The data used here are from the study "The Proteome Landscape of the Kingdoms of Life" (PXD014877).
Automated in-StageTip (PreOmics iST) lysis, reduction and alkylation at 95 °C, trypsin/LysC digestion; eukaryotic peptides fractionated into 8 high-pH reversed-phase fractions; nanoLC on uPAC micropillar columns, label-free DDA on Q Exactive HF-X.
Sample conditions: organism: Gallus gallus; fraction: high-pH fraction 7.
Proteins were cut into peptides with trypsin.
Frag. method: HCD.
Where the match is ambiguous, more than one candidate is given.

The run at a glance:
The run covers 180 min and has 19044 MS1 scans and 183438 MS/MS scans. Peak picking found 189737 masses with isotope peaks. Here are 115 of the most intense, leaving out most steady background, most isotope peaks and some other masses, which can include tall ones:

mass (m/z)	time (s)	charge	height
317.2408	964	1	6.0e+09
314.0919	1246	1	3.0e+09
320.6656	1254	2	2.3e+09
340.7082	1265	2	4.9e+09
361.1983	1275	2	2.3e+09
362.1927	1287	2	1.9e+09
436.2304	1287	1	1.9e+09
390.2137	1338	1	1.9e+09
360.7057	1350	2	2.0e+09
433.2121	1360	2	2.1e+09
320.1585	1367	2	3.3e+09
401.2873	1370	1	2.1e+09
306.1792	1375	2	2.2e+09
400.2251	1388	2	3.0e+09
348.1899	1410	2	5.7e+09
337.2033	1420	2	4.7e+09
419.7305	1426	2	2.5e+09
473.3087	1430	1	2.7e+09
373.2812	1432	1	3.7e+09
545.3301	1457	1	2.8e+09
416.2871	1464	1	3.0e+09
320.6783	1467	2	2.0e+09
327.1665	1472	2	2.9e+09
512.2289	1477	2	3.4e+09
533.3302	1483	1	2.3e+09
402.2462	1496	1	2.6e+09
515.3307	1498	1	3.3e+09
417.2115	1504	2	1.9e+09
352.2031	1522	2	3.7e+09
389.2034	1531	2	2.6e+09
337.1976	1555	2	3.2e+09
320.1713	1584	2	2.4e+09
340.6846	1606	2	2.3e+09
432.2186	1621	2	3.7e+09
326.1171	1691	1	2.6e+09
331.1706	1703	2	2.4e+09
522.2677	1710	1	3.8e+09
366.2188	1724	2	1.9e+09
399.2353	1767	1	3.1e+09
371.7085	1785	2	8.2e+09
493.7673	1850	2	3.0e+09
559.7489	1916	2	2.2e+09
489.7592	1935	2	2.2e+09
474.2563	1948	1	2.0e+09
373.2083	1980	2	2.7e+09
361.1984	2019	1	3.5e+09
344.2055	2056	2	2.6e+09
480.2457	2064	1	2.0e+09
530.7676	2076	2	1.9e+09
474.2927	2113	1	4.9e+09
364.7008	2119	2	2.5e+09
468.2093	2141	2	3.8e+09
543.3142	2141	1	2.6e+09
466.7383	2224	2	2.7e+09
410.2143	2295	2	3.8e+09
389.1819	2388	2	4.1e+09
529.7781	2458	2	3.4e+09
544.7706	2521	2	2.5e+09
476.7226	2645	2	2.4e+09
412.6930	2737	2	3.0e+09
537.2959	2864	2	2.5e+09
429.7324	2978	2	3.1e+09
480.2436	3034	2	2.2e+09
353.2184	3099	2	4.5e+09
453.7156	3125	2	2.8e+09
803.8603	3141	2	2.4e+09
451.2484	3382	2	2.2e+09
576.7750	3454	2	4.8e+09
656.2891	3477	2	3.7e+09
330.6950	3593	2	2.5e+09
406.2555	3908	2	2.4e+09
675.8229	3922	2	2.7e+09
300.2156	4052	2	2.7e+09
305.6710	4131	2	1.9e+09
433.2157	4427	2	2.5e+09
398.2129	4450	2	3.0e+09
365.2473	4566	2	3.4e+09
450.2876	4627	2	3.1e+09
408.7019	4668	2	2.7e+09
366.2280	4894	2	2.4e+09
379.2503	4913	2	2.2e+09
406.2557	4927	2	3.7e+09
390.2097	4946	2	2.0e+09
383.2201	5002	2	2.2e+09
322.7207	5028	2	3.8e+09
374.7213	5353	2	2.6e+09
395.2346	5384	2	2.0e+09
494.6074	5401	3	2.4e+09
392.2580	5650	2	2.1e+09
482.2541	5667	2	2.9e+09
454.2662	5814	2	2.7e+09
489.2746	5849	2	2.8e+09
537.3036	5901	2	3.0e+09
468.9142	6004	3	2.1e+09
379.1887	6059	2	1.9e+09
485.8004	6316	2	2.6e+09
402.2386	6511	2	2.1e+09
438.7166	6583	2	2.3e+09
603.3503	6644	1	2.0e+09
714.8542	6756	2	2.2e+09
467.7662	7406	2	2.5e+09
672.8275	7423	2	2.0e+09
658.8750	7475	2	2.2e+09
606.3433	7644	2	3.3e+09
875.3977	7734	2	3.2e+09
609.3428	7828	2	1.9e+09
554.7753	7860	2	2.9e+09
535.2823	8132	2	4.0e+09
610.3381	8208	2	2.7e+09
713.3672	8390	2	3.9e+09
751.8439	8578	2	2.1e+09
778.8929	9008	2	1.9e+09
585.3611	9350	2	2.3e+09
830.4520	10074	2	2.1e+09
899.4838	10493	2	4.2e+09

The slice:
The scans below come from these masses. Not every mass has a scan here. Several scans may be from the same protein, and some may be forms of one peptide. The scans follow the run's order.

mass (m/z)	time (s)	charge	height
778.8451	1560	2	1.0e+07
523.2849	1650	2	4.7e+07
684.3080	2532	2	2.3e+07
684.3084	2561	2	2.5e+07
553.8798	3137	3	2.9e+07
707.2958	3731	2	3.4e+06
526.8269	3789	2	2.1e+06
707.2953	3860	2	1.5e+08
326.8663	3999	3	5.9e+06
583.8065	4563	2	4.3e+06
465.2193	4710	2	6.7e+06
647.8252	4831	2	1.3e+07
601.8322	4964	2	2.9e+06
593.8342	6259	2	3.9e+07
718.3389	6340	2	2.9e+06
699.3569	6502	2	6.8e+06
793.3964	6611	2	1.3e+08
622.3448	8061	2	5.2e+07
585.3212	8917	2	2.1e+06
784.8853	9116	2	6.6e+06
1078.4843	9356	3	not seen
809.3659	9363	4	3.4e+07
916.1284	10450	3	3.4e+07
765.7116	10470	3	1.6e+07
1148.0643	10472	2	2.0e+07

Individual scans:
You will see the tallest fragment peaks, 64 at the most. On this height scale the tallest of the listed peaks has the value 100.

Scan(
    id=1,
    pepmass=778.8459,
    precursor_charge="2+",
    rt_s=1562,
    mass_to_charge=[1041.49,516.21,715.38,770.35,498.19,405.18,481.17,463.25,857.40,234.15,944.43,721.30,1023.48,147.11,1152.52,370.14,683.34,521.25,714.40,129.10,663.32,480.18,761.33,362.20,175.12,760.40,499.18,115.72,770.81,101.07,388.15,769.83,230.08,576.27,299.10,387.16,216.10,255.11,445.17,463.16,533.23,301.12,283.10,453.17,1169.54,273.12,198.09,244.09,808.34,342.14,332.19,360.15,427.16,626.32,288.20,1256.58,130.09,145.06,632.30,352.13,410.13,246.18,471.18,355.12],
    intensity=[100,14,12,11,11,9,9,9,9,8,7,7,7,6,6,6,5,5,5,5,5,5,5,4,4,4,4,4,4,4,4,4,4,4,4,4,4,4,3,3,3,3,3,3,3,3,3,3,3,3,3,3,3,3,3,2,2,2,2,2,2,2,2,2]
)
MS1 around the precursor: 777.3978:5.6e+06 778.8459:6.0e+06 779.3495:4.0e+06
Peptide call: AN[+0.9840]GGSQPSSSGYTQSK, very high, 98%
From: Nuclear pore complex protein Nup50 (NUP50, A0A8V0YFU8)
Peak identities: y10 at 1041.49, b6 at 516.21, b6-H2O at 498.19, y4 at 463.25, y8 at 857.40, y2 at 234.15, y9 at 944.43, y10-H2O at 1023.48, y1 at 147.11, y11-NH3 at 1152.52, b5-H2O at 370.14, y6 at 683.34, y10++ at 521.25, y1-H2O at 129.10, y3 at 362.20, b6-NH3 at 499.18, Q immonium at 101.07, b5 at 388.15, internal-N[+0.9840]GG at 230.08, y11-H2O++ at 576.27, a3 at 216.10, b4 at 301.12, b4-H2O at 283.10, y11 at 1169.54, a4 at 273.12, b3 at 244.09, a5 at 360.15, y5 at 626.32, y12 at 1256.58, y1-NH3 at 130.09, internal-GS at 145.06

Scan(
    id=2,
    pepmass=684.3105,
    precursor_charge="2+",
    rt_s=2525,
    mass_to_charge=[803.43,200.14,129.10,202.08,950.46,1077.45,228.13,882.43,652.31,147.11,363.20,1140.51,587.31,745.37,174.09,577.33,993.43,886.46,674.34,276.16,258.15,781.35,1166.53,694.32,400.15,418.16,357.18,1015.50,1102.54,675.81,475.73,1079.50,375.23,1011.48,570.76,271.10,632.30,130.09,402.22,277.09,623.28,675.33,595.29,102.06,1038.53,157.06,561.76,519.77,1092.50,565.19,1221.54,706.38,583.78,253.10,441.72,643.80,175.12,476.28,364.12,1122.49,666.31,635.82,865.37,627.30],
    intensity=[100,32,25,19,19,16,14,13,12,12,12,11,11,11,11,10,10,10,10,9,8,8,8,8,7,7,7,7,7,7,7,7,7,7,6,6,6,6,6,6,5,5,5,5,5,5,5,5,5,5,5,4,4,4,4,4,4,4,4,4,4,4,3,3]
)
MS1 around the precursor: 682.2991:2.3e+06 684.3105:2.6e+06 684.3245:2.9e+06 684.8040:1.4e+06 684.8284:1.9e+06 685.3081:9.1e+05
Peptide call: NSSEM[+15.9949]PETITSR, very high, 99%
From: Histocompatibility minor 13 (HM13, A0A8V0YPC3)
Peak identities: y7 at 803.43, b2 at 202.08, y8 at 950.46, parent-CH4SO++ at 652.31, y3 at 363.20, a2 at 174.09, y5 at 577.33, y8-CH4SO at 886.46, y10 at 1166.53, b4-H2O at 400.15, b4 at 418.16, y10-CH4SO at 1102.54, y8++ at 475.73, y9 at 1079.50, b3-H2O at 271.10, y7++ at 402.22, internal-EM[+15.9949] at 277.09, y11-CH4SO++ at 595.29, E immonium at 102.06, b5 at 565.19, y6 at 706.38, y10++ at 583.78, y1 at 175.12, y4 at 476.28, internal-SEM[+15.9949] at 364.12, y11++ at 627.30
Apparently also in the isolation window: NIEEHASPDVEK [z=2] - y1 at 147.11, b2 at 228.13, y2 at 276.16, b3 at 357.18, y3 at 375.23, y5 at 587.31, b5 at 623.28, y6 at 674.34, b6 at 694.32, y7 at 745.37, b7 at 781.35, y8 at 882.43, b9 at 993.43, y9 at 1011.48, b10 at 1092.50, y10 at 1140.51, b11 at 1221.54

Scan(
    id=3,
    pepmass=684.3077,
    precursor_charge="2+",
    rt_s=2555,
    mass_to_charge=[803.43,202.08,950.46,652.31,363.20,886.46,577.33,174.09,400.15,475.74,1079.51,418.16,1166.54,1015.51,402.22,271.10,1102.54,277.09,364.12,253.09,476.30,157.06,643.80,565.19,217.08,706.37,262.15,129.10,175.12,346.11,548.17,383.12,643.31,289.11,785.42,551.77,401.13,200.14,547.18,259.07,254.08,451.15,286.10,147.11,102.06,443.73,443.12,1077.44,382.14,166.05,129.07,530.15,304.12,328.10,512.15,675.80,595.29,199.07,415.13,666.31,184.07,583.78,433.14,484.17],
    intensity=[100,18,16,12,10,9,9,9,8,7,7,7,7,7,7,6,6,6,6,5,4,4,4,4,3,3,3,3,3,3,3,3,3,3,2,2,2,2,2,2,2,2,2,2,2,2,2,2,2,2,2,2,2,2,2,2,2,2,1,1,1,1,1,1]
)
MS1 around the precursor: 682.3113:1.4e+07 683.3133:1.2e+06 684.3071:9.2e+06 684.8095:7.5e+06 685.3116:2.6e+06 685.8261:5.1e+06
Same precursor as scan 2. Shared peaks include that scan's y6, y7, y7++, y8, y8++, y9, y10 and y10++.
Peptide call: NSSEM[+15.9949]PETITSR, very high, 99%
From: Histocompatibility minor 13 (HM13, A0A8V0YPC3)
Peak identities: y7 at 803.43, b2 at 202.08, y8 at 950.46, parent-CH4SO++ at 652.31, y3 at 363.20, y8-CH4SO at 886.46, y5 at 577.33, a2 at 174.09, b4-H2O at 400.15, y8++ at 475.74, y9 at 1079.51, b4 at 418.16, y10 at 1166.54, y9-CH4SO at 1015.51, y7++ at 402.22, b3-H2O at 271.10, y10-CH4SO at 1102.54, internal-EM[+15.9949] at 277.09, internal-SEM[+15.9949] at 364.12, b5 at 565.19, internal-SE at 217.08, y6 at 706.37, y2 at 262.15, y1 at 175.12, internal-SEM[+15.9949]-H2O at 346.11, b5-NH3 at 548.17, b3 at 289.11, y7-H2O at 785.42, y10-CH4SO++ at 551.77, b4-NH3 at 401.13, b5-H2O at 547.18, internal-EM[+15.9949]-H2O at 259.07, internal-SSEM[+15.9949] at 451.15, internal-SSE-H2O at 286.10, E immonium at 102.06, y8-CH4SO++ at 443.73, internal-SSE at 304.12, parent-NH3++ at 675.80, internal-SE-H2O at 199.07, b2-H2O at 184.07, y10++ at 583.78

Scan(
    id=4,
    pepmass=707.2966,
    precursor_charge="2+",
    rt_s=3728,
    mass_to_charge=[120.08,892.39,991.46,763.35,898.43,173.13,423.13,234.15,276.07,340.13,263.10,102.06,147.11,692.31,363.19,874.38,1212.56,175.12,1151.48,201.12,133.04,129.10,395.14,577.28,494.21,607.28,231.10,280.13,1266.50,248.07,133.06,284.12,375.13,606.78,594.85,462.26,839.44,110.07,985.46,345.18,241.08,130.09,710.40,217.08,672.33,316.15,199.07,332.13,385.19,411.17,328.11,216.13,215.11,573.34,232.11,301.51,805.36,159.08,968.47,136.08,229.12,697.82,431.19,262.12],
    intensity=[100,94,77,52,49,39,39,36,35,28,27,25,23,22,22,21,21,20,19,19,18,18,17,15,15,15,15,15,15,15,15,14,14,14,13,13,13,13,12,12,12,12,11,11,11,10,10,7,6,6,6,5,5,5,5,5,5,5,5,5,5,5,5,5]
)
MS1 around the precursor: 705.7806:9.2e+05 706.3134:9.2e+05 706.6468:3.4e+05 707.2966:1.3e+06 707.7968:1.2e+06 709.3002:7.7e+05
Peptide call: FDC[+57.0215]VEADDVESK, very high, 99%
From: Histone acetyltransferase type B catalytic subunit (HAT1, F1P5A3)
Peak identities: F immonium at 120.08, y8 at 892.39, y9 at 991.46, y7 at 763.35, b3 at 423.13, y2 at 234.15, internal-DC[+57.0215] at 276.07, b2 at 263.10, E immonium at 102.06, y1 at 147.11, y6 at 692.31, y3 at 363.19, y8-H2O at 874.38, y10 at 1151.48, internal-VE-CO at 201.12, C(cam) immonium at 133.04, y1-H2O at 129.10, a3 at 395.14, y5 at 577.28, y11 at 1266.50, internal-DC[+57.0215]-CO at 248.07, internal-DC[+57.0215]V at 375.13, y4 at 462.26, y3-H2O at 345.18, y1-NH3 at 130.09, internal-ES at 217.08, internal-VES at 316.15, internal-ES-H2O at 199.07, y2-H2O at 216.13, internal-VE at 229.12

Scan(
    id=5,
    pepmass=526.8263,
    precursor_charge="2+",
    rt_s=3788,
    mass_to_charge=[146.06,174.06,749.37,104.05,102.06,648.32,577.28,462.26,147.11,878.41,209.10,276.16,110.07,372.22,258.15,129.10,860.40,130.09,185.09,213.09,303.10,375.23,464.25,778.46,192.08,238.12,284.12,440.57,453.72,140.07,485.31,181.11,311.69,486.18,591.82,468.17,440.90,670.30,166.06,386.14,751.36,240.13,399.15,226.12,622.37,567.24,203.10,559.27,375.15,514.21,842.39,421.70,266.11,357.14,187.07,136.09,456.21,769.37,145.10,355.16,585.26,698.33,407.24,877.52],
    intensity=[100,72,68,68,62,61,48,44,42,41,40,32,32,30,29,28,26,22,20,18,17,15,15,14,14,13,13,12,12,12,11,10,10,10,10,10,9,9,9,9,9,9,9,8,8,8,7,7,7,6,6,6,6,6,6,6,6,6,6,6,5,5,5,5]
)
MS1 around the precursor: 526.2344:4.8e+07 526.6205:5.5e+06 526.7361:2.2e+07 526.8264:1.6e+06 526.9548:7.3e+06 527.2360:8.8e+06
Peptide call: no confident match

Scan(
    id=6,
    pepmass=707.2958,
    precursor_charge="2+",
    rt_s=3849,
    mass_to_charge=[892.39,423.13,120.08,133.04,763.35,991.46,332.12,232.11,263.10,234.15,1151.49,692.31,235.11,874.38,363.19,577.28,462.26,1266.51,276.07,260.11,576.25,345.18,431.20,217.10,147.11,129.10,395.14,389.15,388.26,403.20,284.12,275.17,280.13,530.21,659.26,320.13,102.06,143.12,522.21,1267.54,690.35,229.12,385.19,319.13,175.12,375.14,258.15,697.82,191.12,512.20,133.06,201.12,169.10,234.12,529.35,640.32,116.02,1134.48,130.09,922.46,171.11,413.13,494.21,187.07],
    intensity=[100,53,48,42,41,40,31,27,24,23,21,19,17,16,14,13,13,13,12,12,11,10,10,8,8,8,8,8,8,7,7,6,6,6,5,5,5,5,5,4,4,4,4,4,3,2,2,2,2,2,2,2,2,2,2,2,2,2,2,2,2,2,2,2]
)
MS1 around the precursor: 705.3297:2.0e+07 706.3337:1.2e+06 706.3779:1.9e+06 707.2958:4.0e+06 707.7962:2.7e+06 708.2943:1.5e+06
Same precursor as scan 4, but 2 min later. Recurring here: scan 4's y4, y5, y6, y7, y8, y9, y10 and y11.
Peptide call: FDC[+57.0215]VEADDVESK, very high, 99%
From: Histone acetyltransferase type B catalytic subunit (HAT1, F1P5A3)
Peak identities: y8 at 892.39, b3 at 423.13, F immonium at 120.08, C(cam) immonium at 133.04, y7 at 763.35, y9 at 991.46, internal-C[+57.0215]V-CO at 232.11, b2 at 263.10, y2 at 234.15, y10 at 1151.49, y6 at 692.31, a2 at 235.11, y8-H2O at 874.38, y3 at 363.19, y5 at 577.28, y4 at 462.26, y11 at 1266.51, internal-DC[+57.0215] at 276.07, internal-C[+57.0215]V at 260.11, y10++ at 576.25, y3-H2O at 345.18, y1 at 147.11, y1-H2O at 129.10, a3 at 395.14, internal-C[+57.0215]VE at 389.15, E immonium at 102.06, b4 at 522.21, internal-VE at 229.12, internal-DC[+57.0215]V at 375.14, internal-VE-CO at 201.12, y1-NH3 at 130.09, a4 at 494.21, internal-AD at 187.07

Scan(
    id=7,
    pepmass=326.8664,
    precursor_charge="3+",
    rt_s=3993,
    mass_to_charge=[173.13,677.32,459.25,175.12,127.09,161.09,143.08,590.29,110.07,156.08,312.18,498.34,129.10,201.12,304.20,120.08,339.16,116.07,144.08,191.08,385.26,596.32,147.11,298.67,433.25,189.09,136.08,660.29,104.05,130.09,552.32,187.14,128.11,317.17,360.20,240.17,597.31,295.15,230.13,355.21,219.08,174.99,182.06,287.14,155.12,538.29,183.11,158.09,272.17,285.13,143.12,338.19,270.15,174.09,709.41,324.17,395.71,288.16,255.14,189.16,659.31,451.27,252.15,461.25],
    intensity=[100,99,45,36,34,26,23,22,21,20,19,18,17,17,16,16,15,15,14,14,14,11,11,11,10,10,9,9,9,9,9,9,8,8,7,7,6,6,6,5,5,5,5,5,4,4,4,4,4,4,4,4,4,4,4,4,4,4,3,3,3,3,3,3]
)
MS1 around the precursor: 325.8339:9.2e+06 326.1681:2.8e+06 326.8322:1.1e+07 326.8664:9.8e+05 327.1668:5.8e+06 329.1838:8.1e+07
Peptide call: LGVLHVGQR, moderate, 70%; none of these, very low, 30%
From: Phosphatidylinositol-3-phosphatase SAC1 (SACM1L, A0A8V0Z8V8), if the peptide is right
Peak identities: y1 at 175.12, H immonium at 110.07, y5 at 596.32, y5++ at 298.67, y8++ at 433.25, y3 at 360.20, y6++ at 355.21, y1-NH3 at 158.09, a2 at 143.12, y6 at 709.41

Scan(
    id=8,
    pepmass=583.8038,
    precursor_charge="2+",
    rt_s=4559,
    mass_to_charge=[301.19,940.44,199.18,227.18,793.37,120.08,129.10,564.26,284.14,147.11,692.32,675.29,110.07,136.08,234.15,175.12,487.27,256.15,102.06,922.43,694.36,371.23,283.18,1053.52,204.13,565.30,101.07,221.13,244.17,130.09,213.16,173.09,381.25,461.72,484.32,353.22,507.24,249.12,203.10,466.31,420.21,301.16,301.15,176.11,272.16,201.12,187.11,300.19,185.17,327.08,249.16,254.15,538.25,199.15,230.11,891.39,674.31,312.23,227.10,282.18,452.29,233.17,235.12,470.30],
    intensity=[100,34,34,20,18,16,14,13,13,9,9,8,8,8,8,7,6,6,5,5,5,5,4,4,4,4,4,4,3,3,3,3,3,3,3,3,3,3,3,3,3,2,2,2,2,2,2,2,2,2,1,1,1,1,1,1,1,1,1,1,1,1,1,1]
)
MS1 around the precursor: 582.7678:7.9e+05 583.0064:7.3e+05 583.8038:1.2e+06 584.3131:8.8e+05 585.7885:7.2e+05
Peptide call: LLFTQGSGESK, very high, 99%
From: Histocompatibility minor 13 (HM13, A0A8V0YPC3)
Peak identities: y9 at 940.44, a2 at 199.18, b2 at 227.18, y8 at 793.37, F immonium at 120.08, y1-H2O at 129.10, y6 at 564.26, y1 at 147.11, y7 at 692.32, y7-NH3 at 675.29, y2 at 234.15, E immonium at 102.06, y9-H2O at 922.43, y10 at 1053.52, Q immonium at 101.07, internal-FT-CO at 221.13, y1-NH3 at 130.09, y9-H2O++ at 461.72, y5 at 507.24, internal-FT at 249.12, y4 at 420.21, internal-TQ at 230.11, y7-H2O at 674.31

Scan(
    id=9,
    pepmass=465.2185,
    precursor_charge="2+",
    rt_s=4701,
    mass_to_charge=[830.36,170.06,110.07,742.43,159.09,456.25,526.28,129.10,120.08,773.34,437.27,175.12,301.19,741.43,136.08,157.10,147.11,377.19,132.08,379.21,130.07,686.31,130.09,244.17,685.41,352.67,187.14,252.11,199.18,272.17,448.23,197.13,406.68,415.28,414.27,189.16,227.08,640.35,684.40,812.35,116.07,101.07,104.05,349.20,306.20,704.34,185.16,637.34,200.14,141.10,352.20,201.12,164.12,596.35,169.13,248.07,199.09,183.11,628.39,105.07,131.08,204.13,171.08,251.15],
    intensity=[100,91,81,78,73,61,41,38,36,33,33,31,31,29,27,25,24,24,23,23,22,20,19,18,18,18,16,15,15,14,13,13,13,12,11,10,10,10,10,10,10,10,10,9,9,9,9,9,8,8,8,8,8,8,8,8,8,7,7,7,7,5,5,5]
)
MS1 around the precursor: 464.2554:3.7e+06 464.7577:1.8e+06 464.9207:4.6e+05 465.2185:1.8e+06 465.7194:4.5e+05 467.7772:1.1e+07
Peptide call: VGSC[+57.0215]FGFR, very high, 99%
From: Gallinacin-2 (GAL2, P46158)
Peak identities: y7 at 830.36, y4 at 526.28, a2 at 129.10, F immonium at 120.08, y6 at 773.34, y1 at 175.12, b2 at 157.10, y3 at 379.21, y5 at 686.31, y7-H2O++ at 406.68, y7-H2O at 812.35

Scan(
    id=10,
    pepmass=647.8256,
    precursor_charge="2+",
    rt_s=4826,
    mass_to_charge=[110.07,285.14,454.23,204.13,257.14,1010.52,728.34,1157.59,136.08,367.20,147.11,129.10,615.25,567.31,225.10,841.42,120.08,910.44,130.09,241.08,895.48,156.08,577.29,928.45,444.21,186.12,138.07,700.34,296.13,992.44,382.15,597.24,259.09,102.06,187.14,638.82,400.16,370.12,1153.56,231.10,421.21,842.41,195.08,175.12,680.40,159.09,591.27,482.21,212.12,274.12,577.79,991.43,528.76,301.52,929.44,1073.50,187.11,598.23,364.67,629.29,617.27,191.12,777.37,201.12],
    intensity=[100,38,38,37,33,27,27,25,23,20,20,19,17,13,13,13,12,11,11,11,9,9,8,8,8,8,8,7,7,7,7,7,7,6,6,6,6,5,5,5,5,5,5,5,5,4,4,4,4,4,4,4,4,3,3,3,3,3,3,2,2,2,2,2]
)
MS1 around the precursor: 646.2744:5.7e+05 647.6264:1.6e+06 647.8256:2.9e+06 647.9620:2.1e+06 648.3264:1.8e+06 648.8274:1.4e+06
Peptide call: HFDSQIISYGK, very high, 99%
From: Phosphatidylinositol-3-phosphatase SAC1 (SACM1L, A0A8V0Z8V8)
Peak identities: H immonium at 110.07, b2 at 285.14, y4 at 454.23, y2 at 204.13, a2 at 257.14, y9 at 1010.52, b6 at 728.34, y10 at 1157.59, Y immonium at 136.08, y3 at 367.20, y1 at 147.11, y1-H2O at 129.10, b5 at 615.25, y5 at 567.31, b7 at 841.42, F immonium at 120.08, b8-H2O at 910.44, y1-NH3 at 130.09, y8 at 895.48, b8 at 928.45, internal-DSQI at 444.21, y2-H2O at 186.12, a6 at 700.34, b3-H2O at 382.15, b5-H2O at 597.24, parent-H2O++ at 638.82, b3 at 400.16, b7++ at 421.21, y6 at 680.40, b9-H2O at 1073.50, y2-NH3 at 187.11, b5-NH3 at 598.23, b6++ at 364.67, internal-IS at 201.12

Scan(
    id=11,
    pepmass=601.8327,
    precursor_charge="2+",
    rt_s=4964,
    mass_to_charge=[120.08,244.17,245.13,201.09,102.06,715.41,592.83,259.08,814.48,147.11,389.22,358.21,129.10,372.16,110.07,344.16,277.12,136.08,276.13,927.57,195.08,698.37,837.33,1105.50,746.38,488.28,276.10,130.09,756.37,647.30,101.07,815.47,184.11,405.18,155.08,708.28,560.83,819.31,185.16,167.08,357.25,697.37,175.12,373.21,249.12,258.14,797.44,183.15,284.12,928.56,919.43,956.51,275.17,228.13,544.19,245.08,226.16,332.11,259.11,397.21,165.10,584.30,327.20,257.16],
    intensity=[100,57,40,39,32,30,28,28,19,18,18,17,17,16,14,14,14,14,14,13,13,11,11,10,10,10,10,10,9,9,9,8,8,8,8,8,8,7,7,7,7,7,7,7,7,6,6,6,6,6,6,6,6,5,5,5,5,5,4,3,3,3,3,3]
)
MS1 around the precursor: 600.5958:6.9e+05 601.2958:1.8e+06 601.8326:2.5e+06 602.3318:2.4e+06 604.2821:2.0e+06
Peptide call: QM[+15.9949]IVNLVNQK, very high, 99%
From: Phosphatidylinositol-3-phosphatase SAC1 (SACM1L, A0A8V0Z8V8)
Peak identities: y6 at 715.41, parent-H2O++ at 592.83, b2-NH3 at 259.08, y7 at 814.48, y1 at 147.11, y3 at 389.22, y6++ at 358.21, y1-H2O at 129.10, b3-NH3 at 372.16, y8 at 927.57, y4 at 488.28, b2 at 276.10, y1-NH3 at 130.09, a1 at 101.07, b6-H2O at 697.37, y2-NH3 at 258.14, y7-NH3 at 797.44, y2 at 275.17, internal-IVN at 327.20, y2-H2O at 257.16

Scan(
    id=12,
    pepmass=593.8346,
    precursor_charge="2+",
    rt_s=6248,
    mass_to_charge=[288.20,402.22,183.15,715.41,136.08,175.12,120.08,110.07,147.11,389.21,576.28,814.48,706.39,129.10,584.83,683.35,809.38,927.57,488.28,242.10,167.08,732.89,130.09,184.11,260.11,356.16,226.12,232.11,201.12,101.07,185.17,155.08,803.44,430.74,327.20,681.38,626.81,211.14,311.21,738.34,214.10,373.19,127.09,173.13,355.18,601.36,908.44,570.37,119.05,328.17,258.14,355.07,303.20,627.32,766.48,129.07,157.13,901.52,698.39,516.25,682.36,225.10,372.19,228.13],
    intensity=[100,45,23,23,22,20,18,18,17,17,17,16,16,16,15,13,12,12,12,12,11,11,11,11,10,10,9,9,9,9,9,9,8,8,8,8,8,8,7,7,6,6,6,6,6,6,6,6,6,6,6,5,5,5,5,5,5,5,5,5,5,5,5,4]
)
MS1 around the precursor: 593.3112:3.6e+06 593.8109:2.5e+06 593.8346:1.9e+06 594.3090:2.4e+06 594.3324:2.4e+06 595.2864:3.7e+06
Against scan 11, this peptide measures about 16.00 Da lighter. The peaks in common include scan 11's y1, y3, y4, y6, y7 and y8. Shifted by that mass: that scan's b2 to 260.11.
Peptide call: QMIVNLVNQK, very high, 99%
From: Phosphatidylinositol-3-phosphatase SAC1 (SACM1L, A0A8V0Z8V8)
Peak identities: y6 at 715.41, y1 at 147.11, y3 at 389.21, y7 at 814.48, y1-H2O at 129.10, parent-H2O++ at 584.83, y8 at 927.57, y4 at 488.28, b2-H2O at 242.10, y1-NH3 at 130.09, b2 at 260.11, b3-NH3 at 356.16, a2 at 232.11, a1 at 101.07, internal-IVN at 327.20, b6-H2O at 681.38, b3 at 373.19, b3-H2O at 355.18, y5 at 601.36, y2-NH3 at 258.14, y6-NH3 at 698.39, b6-NH3 at 682.36, y3-NH3 at 372.19

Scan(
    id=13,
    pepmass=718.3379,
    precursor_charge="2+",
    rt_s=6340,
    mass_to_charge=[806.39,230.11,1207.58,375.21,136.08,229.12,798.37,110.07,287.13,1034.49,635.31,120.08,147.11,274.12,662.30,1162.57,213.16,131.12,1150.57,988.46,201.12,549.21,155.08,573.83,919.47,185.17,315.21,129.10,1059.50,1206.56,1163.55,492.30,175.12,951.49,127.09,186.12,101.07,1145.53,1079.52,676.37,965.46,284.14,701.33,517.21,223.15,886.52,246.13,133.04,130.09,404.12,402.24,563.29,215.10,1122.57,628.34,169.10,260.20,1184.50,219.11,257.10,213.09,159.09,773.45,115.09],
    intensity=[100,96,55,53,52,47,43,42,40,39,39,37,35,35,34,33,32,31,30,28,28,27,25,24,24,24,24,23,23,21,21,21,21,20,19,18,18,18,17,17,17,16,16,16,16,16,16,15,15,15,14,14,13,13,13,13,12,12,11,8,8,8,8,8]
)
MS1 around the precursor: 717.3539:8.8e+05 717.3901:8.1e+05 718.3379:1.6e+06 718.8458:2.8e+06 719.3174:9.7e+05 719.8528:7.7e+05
Peptide call: LC[+57.0215]QDLPC[+57.0215]FSPAK, very high, 99%
From: Histone acetyltransferase type B catalytic subunit (HAT1, F1P5A3)
Peak identities: y7 at 806.39, y9 at 1034.49, F immonium at 120.08, y1 at 147.11, b2 at 274.12, y10 at 1162.57, y2-NH3 at 201.12, y8 at 919.47, y3 at 315.21, y1-H2O at 129.10, Q immonium at 101.07, y10-NH3 at 1145.53, b4 at 517.21, a2 at 246.13, C(cam) immonium at 133.04, y1-NH3 at 130.09, internal-C[+57.0215]QD at 404.12, y4 at 402.24

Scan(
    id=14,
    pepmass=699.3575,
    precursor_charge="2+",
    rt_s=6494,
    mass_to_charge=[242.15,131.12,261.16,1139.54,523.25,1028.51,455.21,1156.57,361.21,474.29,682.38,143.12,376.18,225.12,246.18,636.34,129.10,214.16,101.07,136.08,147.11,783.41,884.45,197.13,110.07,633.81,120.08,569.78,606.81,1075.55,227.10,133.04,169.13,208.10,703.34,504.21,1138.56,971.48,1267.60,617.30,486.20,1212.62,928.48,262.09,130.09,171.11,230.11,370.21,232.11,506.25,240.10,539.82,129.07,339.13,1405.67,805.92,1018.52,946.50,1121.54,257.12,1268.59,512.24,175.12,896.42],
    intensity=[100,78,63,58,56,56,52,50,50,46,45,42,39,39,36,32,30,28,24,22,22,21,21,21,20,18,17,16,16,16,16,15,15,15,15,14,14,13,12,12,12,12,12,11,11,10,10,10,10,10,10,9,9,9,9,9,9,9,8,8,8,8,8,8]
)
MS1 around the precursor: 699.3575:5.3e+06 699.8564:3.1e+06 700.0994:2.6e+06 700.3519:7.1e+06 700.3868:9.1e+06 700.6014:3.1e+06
Peptide call: LQQGSTFLFN[+0.9840]NK, high, 95%
From: Nuclear pore complex protein Nup50 (NUP50, A0A8V0YFU8)
Peak identities: b2 at 242.15, y2 at 261.16, y10-NH3 at 1139.54, y4 at 523.25, y9 at 1028.51, y10 at 1156.57, y3 at 376.18, b2-NH3 at 225.12, y5 at 636.34, y1-H2O at 129.10, a2 at 214.16, Q immonium at 101.07, y1 at 147.11, y6 at 783.41, y7 at 884.45, y11-H2O++ at 633.81, F immonium at 120.08, y10-H2O++ at 569.78, y10-H2O at 1138.56, y8 at 971.48, y11-NH3 at 1267.60, y1-NH3 at 130.09, b3 at 370.21, internal-QQ at 257.12

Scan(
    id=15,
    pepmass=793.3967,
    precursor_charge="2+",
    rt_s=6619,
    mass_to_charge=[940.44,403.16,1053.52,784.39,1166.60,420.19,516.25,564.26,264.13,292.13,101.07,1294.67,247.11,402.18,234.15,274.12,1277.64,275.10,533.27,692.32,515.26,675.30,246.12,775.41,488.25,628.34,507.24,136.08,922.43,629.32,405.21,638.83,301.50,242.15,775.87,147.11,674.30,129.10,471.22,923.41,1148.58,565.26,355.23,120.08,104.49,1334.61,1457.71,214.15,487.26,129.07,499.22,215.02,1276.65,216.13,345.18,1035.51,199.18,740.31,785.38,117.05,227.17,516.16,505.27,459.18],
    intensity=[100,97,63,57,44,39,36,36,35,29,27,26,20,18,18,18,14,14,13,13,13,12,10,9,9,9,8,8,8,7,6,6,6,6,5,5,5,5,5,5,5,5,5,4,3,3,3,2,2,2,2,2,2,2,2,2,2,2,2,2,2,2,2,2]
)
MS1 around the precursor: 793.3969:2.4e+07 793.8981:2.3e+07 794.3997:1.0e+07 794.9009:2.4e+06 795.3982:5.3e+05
Against scan 8, this peptide measures about 419.19 Da heavier. Recurring here: that scan's y1, y2, y5, y6, y7, y9 and y10.
Peptide call: QYQLLFTQGSGESK, very high, 99%
From: Histocompatibility minor 13 (HM13, A0A8V0YPC3)
Peak identities: y9 at 940.44, b3-NH3 at 403.16, y10 at 1053.52, parent-H2O++ at 784.39, b3 at 420.19, b4-NH3 at 516.25, y6 at 564.26, a2 at 264.13, b2 at 292.13, a1 at 101.07, y12 at 1294.67, b3-H2O at 402.18, y2 at 234.15, b2-H2O at 274.12, y12-NH3 at 1277.64, b2-NH3 at 275.10, b4 at 533.27, y7 at 692.32, b4-H2O at 515.26, y7-NH3 at 675.30, b5-H2O at 628.34, y5 at 507.24, Y immonium at 136.08, y9-H2O at 922.43, b5-NH3 at 629.32, internal-YQL at 405.21, y12-H2O++ at 638.83, internal-QL at 242.15, y1 at 147.11, y7-H2O at 674.30, y1-H2O at 129.10, y9-NH3 at 923.41, b10-H2O at 1148.58, internal-QLL at 355.23, F immonium at 120.08, internal-QL-CO at 214.15, y12-H2O at 1276.65, y2-H2O at 216.13, y3-H2O at 345.18, y10-H2O at 1035.51, internal-LL-CO at 199.18, internal-LL at 227.17, a4 at 505.27

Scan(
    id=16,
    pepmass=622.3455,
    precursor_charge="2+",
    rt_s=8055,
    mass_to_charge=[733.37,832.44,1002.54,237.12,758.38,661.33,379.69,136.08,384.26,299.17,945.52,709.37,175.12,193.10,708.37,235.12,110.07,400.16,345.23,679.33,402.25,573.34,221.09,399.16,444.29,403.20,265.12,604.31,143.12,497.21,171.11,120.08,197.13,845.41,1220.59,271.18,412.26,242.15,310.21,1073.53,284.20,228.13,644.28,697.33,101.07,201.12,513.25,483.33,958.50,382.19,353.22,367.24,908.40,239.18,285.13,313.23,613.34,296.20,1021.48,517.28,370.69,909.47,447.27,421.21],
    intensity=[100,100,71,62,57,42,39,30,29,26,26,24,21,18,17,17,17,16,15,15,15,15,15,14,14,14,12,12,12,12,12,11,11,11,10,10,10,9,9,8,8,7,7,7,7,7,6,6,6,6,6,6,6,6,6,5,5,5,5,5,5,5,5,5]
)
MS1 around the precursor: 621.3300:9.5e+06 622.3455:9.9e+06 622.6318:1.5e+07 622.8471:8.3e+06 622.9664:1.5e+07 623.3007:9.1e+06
Peptide call: AGLGLVC[+57.0215]EVGLR, very high, 99%
From: Protein strawberry notch homolog 1 (SBNO1, A0A8V1A4D5)
Peak identities: y6 at 733.37, y7 at 832.44, y9 at 1002.54, a5 at 384.26, b4 at 299.17, y8 at 945.52, y1 at 175.12, y3 at 345.23, y5 at 573.34, y4 at 444.29, y2-NH3 at 271.18, b5 at 412.26, b3 at 242.15, internal-LGL at 284.20, internal-GLG at 228.13, a2 at 101.07, parent-H2O++ at 613.34

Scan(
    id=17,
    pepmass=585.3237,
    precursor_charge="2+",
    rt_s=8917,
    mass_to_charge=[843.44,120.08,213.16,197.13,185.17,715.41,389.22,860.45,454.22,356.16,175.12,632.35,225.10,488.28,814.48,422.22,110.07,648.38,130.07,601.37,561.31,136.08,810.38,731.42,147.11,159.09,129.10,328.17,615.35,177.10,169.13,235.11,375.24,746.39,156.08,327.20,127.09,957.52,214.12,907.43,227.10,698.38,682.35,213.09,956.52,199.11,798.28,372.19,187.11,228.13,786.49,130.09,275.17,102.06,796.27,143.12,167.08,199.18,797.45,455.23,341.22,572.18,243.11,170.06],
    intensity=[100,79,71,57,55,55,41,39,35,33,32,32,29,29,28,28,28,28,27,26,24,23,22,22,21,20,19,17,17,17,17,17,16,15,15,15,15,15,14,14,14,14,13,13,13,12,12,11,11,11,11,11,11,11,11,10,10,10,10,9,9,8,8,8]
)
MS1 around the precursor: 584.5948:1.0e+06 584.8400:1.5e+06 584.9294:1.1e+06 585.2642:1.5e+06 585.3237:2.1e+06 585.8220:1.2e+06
Against scan 12, the neutral mass is about 17.02 Da lighter. Recurring here: scan 12's y1, y3, y4, y5, y6 and y7. Shifted by that mass: that scan's b3 to 356.16.
Peptide call: [-17.0265]-QMIVNLVNQK, very high, 99%
From: Phosphatidylinositol-3-phosphatase SAC1 (SACM1L, A0A8V0Z8V8)
Peak identities: y6 at 715.41, y3 at 389.22, b3 at 356.16, y4 at 488.28, y7 at 814.48, y5 at 601.37, y1 at 147.11, y1-H2O at 129.10, a3 at 328.17, internal-IVN at 327.20, y6-NH3 at 698.38, y3-NH3 at 372.19, y1-NH3 at 130.09, y2 at 275.17, y7-NH3 at 797.45, b4 at 455.23

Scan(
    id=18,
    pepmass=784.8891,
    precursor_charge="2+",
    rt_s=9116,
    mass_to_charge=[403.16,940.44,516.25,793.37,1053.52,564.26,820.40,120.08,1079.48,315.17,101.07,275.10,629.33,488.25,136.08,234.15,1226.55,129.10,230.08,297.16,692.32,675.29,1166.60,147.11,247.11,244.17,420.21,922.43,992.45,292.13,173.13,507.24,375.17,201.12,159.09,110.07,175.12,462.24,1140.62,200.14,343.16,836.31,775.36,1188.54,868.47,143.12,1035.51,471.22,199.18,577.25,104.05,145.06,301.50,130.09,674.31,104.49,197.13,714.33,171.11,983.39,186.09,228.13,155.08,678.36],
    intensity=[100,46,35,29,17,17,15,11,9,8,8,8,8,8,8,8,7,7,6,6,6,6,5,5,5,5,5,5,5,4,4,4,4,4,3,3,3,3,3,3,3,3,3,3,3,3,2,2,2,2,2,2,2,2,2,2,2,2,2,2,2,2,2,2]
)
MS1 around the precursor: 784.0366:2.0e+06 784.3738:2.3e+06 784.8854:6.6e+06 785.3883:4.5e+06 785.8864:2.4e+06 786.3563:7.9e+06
Compared with scan 15, the neutral mass is about 17.02 Da lighter. Recurring here: scan 15's y1, y2, y5, y6, y7, y9 and y10. Moved by the same mass: scan 15's b3 to 403.16, b4 to 516.25.
Peptide call: [-17.0265]-QYQLLFTQGSGESK, high, 90%
From: Histocompatibility minor 13 (HM13, A0A8V0YPC3)
Peak identities: b3 at 403.16, y9 at 940.44, b4 at 516.25, y8 at 793.37, y10 at 1053.52, y6 at 564.26, F immonium at 120.08, Q immonium at 101.07, b2 at 275.10, b5 at 629.33, a4 at 488.25, Y immonium at 136.08, y2 at 234.15, y1-H2O at 129.10, y7 at 692.32, y7-NH3 at 675.29, y11 at 1166.60, y1 at 147.11, a2 at 247.11, y4 at 420.21, y9-H2O at 922.43, internal-YQ at 292.13, y5 at 507.24, a3 at 375.17, y8-H2O at 775.36, y10-H2O at 1035.51, internal-GS at 145.06, y1-NH3 at 130.09, y7-H2O at 674.31, internal-QG at 186.09

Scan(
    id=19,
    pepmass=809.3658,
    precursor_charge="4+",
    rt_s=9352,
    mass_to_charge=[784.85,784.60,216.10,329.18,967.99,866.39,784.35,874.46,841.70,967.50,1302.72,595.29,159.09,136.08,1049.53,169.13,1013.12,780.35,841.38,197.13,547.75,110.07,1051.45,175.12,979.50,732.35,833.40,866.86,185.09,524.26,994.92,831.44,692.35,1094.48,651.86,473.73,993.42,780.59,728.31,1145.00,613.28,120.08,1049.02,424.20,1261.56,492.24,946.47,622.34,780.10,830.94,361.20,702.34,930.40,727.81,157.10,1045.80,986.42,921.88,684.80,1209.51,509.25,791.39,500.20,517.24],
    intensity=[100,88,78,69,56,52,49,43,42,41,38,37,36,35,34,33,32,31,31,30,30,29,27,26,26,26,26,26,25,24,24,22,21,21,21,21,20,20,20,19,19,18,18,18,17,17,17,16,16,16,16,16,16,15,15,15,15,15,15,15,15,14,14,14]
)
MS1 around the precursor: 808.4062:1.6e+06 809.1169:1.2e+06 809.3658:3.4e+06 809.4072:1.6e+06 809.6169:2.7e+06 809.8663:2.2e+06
Peptide call: VPSEDALPHWLEQYNSSADTC[+57.0215]THAYWR isolated at M+1, very high, 99%
From: Protein strawberry notch homolog 1 (SBNO1, A0A8V1A4D5)
Peak identities: y13++ at 784.85, y26++++ 13C at 784.60, y26++++ at 784.35, y4 at 595.29, W immonium at 159.09, Y immonium at 136.08, a2 at 169.13, y25+++ at 1013.12, y20+++ at 841.38, b2 at 197.13, y8++ at 547.75, H immonium at 110.07, y17++ at 1051.45, y1 at 175.12, y5 at 732.35, y6 at 833.40, internal-PS at 185.09, y3 at 524.26, y16++ at 994.92, y8 at 1094.48, b9++ at 473.73, y7 at 993.42, y20++ at 1261.56, b9 at 946.47, y2 at 361.20, y15++ at 930.40, y12++ at 727.81, internal-PS-CO at 157.10, y15-NH3++ at 921.88, y9 at 1209.51, b8-H2O at 791.39, internal-PSEDA at 500.20

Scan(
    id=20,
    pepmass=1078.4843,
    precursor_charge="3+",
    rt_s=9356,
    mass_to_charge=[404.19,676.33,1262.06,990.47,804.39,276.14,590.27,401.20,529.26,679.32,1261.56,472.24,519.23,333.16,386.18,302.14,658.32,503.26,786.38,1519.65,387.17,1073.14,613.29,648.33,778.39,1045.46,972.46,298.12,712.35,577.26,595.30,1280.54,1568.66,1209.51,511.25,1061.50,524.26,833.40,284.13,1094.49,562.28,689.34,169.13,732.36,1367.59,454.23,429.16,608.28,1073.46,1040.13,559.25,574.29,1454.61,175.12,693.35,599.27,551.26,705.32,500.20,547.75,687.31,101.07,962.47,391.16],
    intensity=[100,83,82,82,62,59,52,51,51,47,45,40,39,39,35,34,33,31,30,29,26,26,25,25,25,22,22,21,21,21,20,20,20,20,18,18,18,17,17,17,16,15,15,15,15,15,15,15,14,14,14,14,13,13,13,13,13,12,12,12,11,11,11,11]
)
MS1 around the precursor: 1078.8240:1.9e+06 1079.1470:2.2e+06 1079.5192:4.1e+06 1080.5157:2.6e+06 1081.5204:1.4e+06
Peptide call: VPSEDALPHWLEQYNSSADTC[+57.0215]THAYWR, very high, 99%
From: Protein strawberry notch homolog 1 (SBNO1, A0A8V1A4D5)
Peak identities: y20++ 13C at 1262.06, y20++ at 1261.56, y26+++ at 1045.46, b7 at 712.35, y4 at 595.30, y10 at 1280.54, y13 at 1568.66, y9 at 1209.51, y3 at 524.26, y6 at 833.40, y8 at 1094.49, a2 at 169.13, y5 at 732.36, y11 at 1367.59, y12 at 1454.61, y1 at 175.12, b6 at 599.27, y8++ at 547.75, Q immonium at 101.07

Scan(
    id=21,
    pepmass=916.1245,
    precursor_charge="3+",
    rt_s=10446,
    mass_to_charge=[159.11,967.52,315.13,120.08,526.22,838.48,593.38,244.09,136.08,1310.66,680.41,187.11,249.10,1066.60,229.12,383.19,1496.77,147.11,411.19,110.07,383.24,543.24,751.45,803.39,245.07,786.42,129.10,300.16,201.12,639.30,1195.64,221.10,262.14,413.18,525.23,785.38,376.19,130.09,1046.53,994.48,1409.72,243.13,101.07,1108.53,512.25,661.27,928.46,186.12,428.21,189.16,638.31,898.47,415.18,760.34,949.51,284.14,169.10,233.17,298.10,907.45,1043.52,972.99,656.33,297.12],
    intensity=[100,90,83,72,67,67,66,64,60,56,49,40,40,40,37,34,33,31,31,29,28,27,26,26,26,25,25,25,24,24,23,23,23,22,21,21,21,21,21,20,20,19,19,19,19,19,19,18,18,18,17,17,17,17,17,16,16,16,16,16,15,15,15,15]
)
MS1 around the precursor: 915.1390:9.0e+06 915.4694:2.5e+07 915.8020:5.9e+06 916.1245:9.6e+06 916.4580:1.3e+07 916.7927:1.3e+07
Peptide call: QDAIDLFLGNYSVDEVESASPLHVK, very high, 99%
From: Phosphatidylinositol-3-phosphatase SAC1 (SACM1L, A0A8V0Z8V8)
Peak identities: internal-SV-CO at 159.11, y9 at 967.52, b3 at 315.13, F immonium at 120.08, b5-NH3 at 526.22, y8 at 838.48, y5 at 593.38, b2 at 244.09, Y immonium at 136.08, y12 at 1310.66, y6 at 680.41, internal-SV at 187.11, y10 at 1066.60, internal-ID at 229.12, y14 at 1496.77, y1 at 147.11, b4-NH3 at 411.19, H immonium at 110.07, y3 at 383.24, b5 at 543.24, y7 at 751.45, b7 at 803.39, y1-H2O at 129.10, internal-DAI at 300.16, internal-ID-CO at 201.12, b6-NH3 at 639.30, y11 at 1195.64, b5-H2O at 525.23, b7-H2O at 785.38, internal-DLF at 376.19, y1-NH3 at 130.09, y13 at 1409.72, a1 at 101.07, b4 at 428.21, b6-H2O at 638.31, b8-H2O at 898.47, internal-DAID at 415.18, y9-H2O at 949.51, internal-SV-H2O at 169.10, b3-NH3 at 298.10, b6 at 656.33, b3-H2O at 297.12

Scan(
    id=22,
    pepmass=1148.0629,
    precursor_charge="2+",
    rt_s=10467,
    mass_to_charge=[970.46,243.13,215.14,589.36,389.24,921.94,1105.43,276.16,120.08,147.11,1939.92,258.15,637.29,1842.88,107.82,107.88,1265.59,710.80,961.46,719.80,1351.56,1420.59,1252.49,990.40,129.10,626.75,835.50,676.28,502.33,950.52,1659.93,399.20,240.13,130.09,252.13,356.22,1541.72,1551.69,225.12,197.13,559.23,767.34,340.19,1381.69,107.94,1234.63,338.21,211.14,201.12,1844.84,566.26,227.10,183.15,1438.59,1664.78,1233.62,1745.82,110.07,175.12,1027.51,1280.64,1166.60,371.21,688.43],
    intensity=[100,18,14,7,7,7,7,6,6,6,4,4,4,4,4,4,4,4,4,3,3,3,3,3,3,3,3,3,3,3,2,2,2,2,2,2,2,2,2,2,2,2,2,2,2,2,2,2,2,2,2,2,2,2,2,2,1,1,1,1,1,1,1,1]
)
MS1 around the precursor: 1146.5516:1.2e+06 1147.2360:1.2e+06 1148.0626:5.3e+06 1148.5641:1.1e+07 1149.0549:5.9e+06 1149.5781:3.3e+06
Peptide call: EIIPPGFC[+57.0215]TNTDDFVSLLEK, very high, 99%
From: Histone acetyltransferase type B catalytic subunit (HAT1, F1P5A3)
Peak identities: y17++ at 970.46, b2 at 243.13, a2 at 215.14, y5 at 589.36, y3 at 389.24, y16++ at 921.94, y2 at 276.16, F immonium at 120.08, y1 at 147.11, y17 at 1939.92, y2-H2O at 258.15, y16 at 1842.88, y17-H2O++ at 961.46, y1-H2O at 129.10, y7 at 835.50, y4 at 502.33, y8 at 950.52, internal-PPGF at 399.20, y1-NH3 at 130.09, internal-PPG at 252.13, b3 at 356.22, y13 at 1541.72, b2-H2O at 225.12, internal-PPGFC[+57.0215] at 559.23, y12 at 1381.69, b3-H2O at 338.21, internal-IP at 211.14, internal-SL at 201.12, internal-IP-CO at 183.15, y15 at 1745.82, y11 at 1280.64, y10 at 1166.60, y6 at 688.43

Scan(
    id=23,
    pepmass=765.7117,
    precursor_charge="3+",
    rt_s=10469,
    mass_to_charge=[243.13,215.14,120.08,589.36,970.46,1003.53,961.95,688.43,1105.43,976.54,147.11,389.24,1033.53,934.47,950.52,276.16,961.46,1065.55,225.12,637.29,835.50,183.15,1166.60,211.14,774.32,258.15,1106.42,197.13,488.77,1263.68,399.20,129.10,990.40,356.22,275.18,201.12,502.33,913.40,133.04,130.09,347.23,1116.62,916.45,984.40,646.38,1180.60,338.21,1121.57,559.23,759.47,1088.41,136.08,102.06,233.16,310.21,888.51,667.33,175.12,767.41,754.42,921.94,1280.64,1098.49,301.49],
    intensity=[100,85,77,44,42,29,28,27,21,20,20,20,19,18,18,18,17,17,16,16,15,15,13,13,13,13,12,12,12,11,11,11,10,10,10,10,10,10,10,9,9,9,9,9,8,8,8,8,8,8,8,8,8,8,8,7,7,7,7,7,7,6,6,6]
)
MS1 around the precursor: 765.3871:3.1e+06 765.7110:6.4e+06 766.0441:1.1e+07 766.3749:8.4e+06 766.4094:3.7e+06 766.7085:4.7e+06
Same neutral mass as scan 22, in a different charge state and at about the same time. The peaks in common include that scan's y5, y6, y7, y8, y10, y11, y16++ and y17++.
Peptide call: EIIPPGFC[+57.0215]TNTDDFVSLLEK, very high, 99%
From: Histone acetyltransferase type B catalytic subunit (HAT1, F1P5A3)
Peak identities: b2 at 243.13, a2 at 215.14, F immonium at 120.08, y5 at 589.36, y17++ at 970.46, y17-NH3++ at 961.95, y6 at 688.43, y1 at 147.11, y3 at 389.24, y8 at 950.52, y2 at 276.16, y17-H2O++ at 961.46, y9 at 1065.55, b2-H2O at 225.12, y7 at 835.50, internal-IP-CO at 183.15, y10 at 1166.60, internal-IP at 211.14, y2-H2O at 258.15, internal-PPGF at 399.20, y1-H2O at 129.10, b3 at 356.22, internal-SL at 201.12, y4 at 502.33, C(cam) immonium at 133.04, y1-NH3 at 130.09, b3-H2O at 338.21, internal-PPGFC[+57.0215] at 559.23, a1 at 102.06, b7 at 754.42, y16++ at 921.94, y11 at 1280.64

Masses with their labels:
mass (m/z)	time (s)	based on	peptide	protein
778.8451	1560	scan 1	AN[+0.9840]GGSQPSSSGYTQSK	NUP50
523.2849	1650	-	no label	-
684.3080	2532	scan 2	NSSEM[+15.9949]PETITSR	HM13
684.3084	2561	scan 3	NSSEM[+15.9949]PETITSR	HM13
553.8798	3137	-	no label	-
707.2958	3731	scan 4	FDC[+57.0215]VEADDVESK	HAT1
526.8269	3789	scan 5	no label	-
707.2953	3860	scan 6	FDC[+57.0215]VEADDVESK	HAT1
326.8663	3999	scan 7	LGVLHVGQR (uncertain)	SACM1L, if the peptide is right
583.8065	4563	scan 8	LLFTQGSGESK	HM13
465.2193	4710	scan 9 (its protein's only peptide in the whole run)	VGSC[+57.0215]FGFR	GAL2 (rests on one peptide)
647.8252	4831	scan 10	HFDSQIISYGK	SACM1L
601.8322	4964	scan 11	QM[+15.9949]IVNLVNQK	SACM1L
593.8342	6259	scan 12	QMIVNLVNQK	SACM1L
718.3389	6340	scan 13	LC[+57.0215]QDLPC[+57.0215]FSPAK	HAT1
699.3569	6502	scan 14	LQQGSTFLFN[+0.9840]NK	NUP50
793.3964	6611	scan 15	QYQLLFTQGSGESK	HM13
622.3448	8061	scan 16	AGLGLVC[+57.0215]EVGLR	SBNO1
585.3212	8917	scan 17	[-17.0265]-QMIVNLVNQK	SACM1L
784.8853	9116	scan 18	[-17.0265]-QYQLLFTQGSGESK	HM13
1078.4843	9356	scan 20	VPSEDALPHWLEQYNSSADTC[+57.0215]THAYWR	SBNO1
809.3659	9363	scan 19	VPSEDALPHWLEQYNSSADTC[+57.0215]THAYWR isolated at M+1	SBNO1
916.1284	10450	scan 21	QDAIDLFLGNYSVDEVESASPLHVK	SACM1L
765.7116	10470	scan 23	EIIPPGFC[+57.0215]TNTDDFVSLLEK	HAT1
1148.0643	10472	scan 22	EIIPPGFC[+57.0215]TNTDDFVSLLEK	HAT1

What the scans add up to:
- Scans 1 and 14: 2 peptides of Nuclear pore complex protein Nup50 (NUP50, A0A8V0YFU8). These scans cover residues 157-172 and 253-264 of its 487 residues.
- Scans 2, 3, 8, 15 and 18: 3 peptides of Histocompatibility minor 13 (HM13, A0A8V0YPC3). These scans cover residues 58-69 and 133-146 of its 420 residues.
- Scans 4, 6, 13, 22 and 23: 3 peptides of Histone acetyltransferase type B catalytic subunit (HAT1, F1P5A3). These scans cover residues 88-99, 102-121 and 282-293 of its 408 residues.
- Scans 10, 11, 12, 17 and 21: 3 peptides of Phosphatidylinositol-3-phosphatase SAC1 (SACM1L, A0A8V0Z8V8). These scans cover residues 314-334 and 515-539 of its 610 residues. Scan 7 may belong here too.
- Scans 16, 19 and 20: 2 peptides of Protein strawberry notch homolog 1 (SBNO1, A0A8V1A4D5). These scans cover residues 1268-1294 and 1300-1311 of its 1404 residues.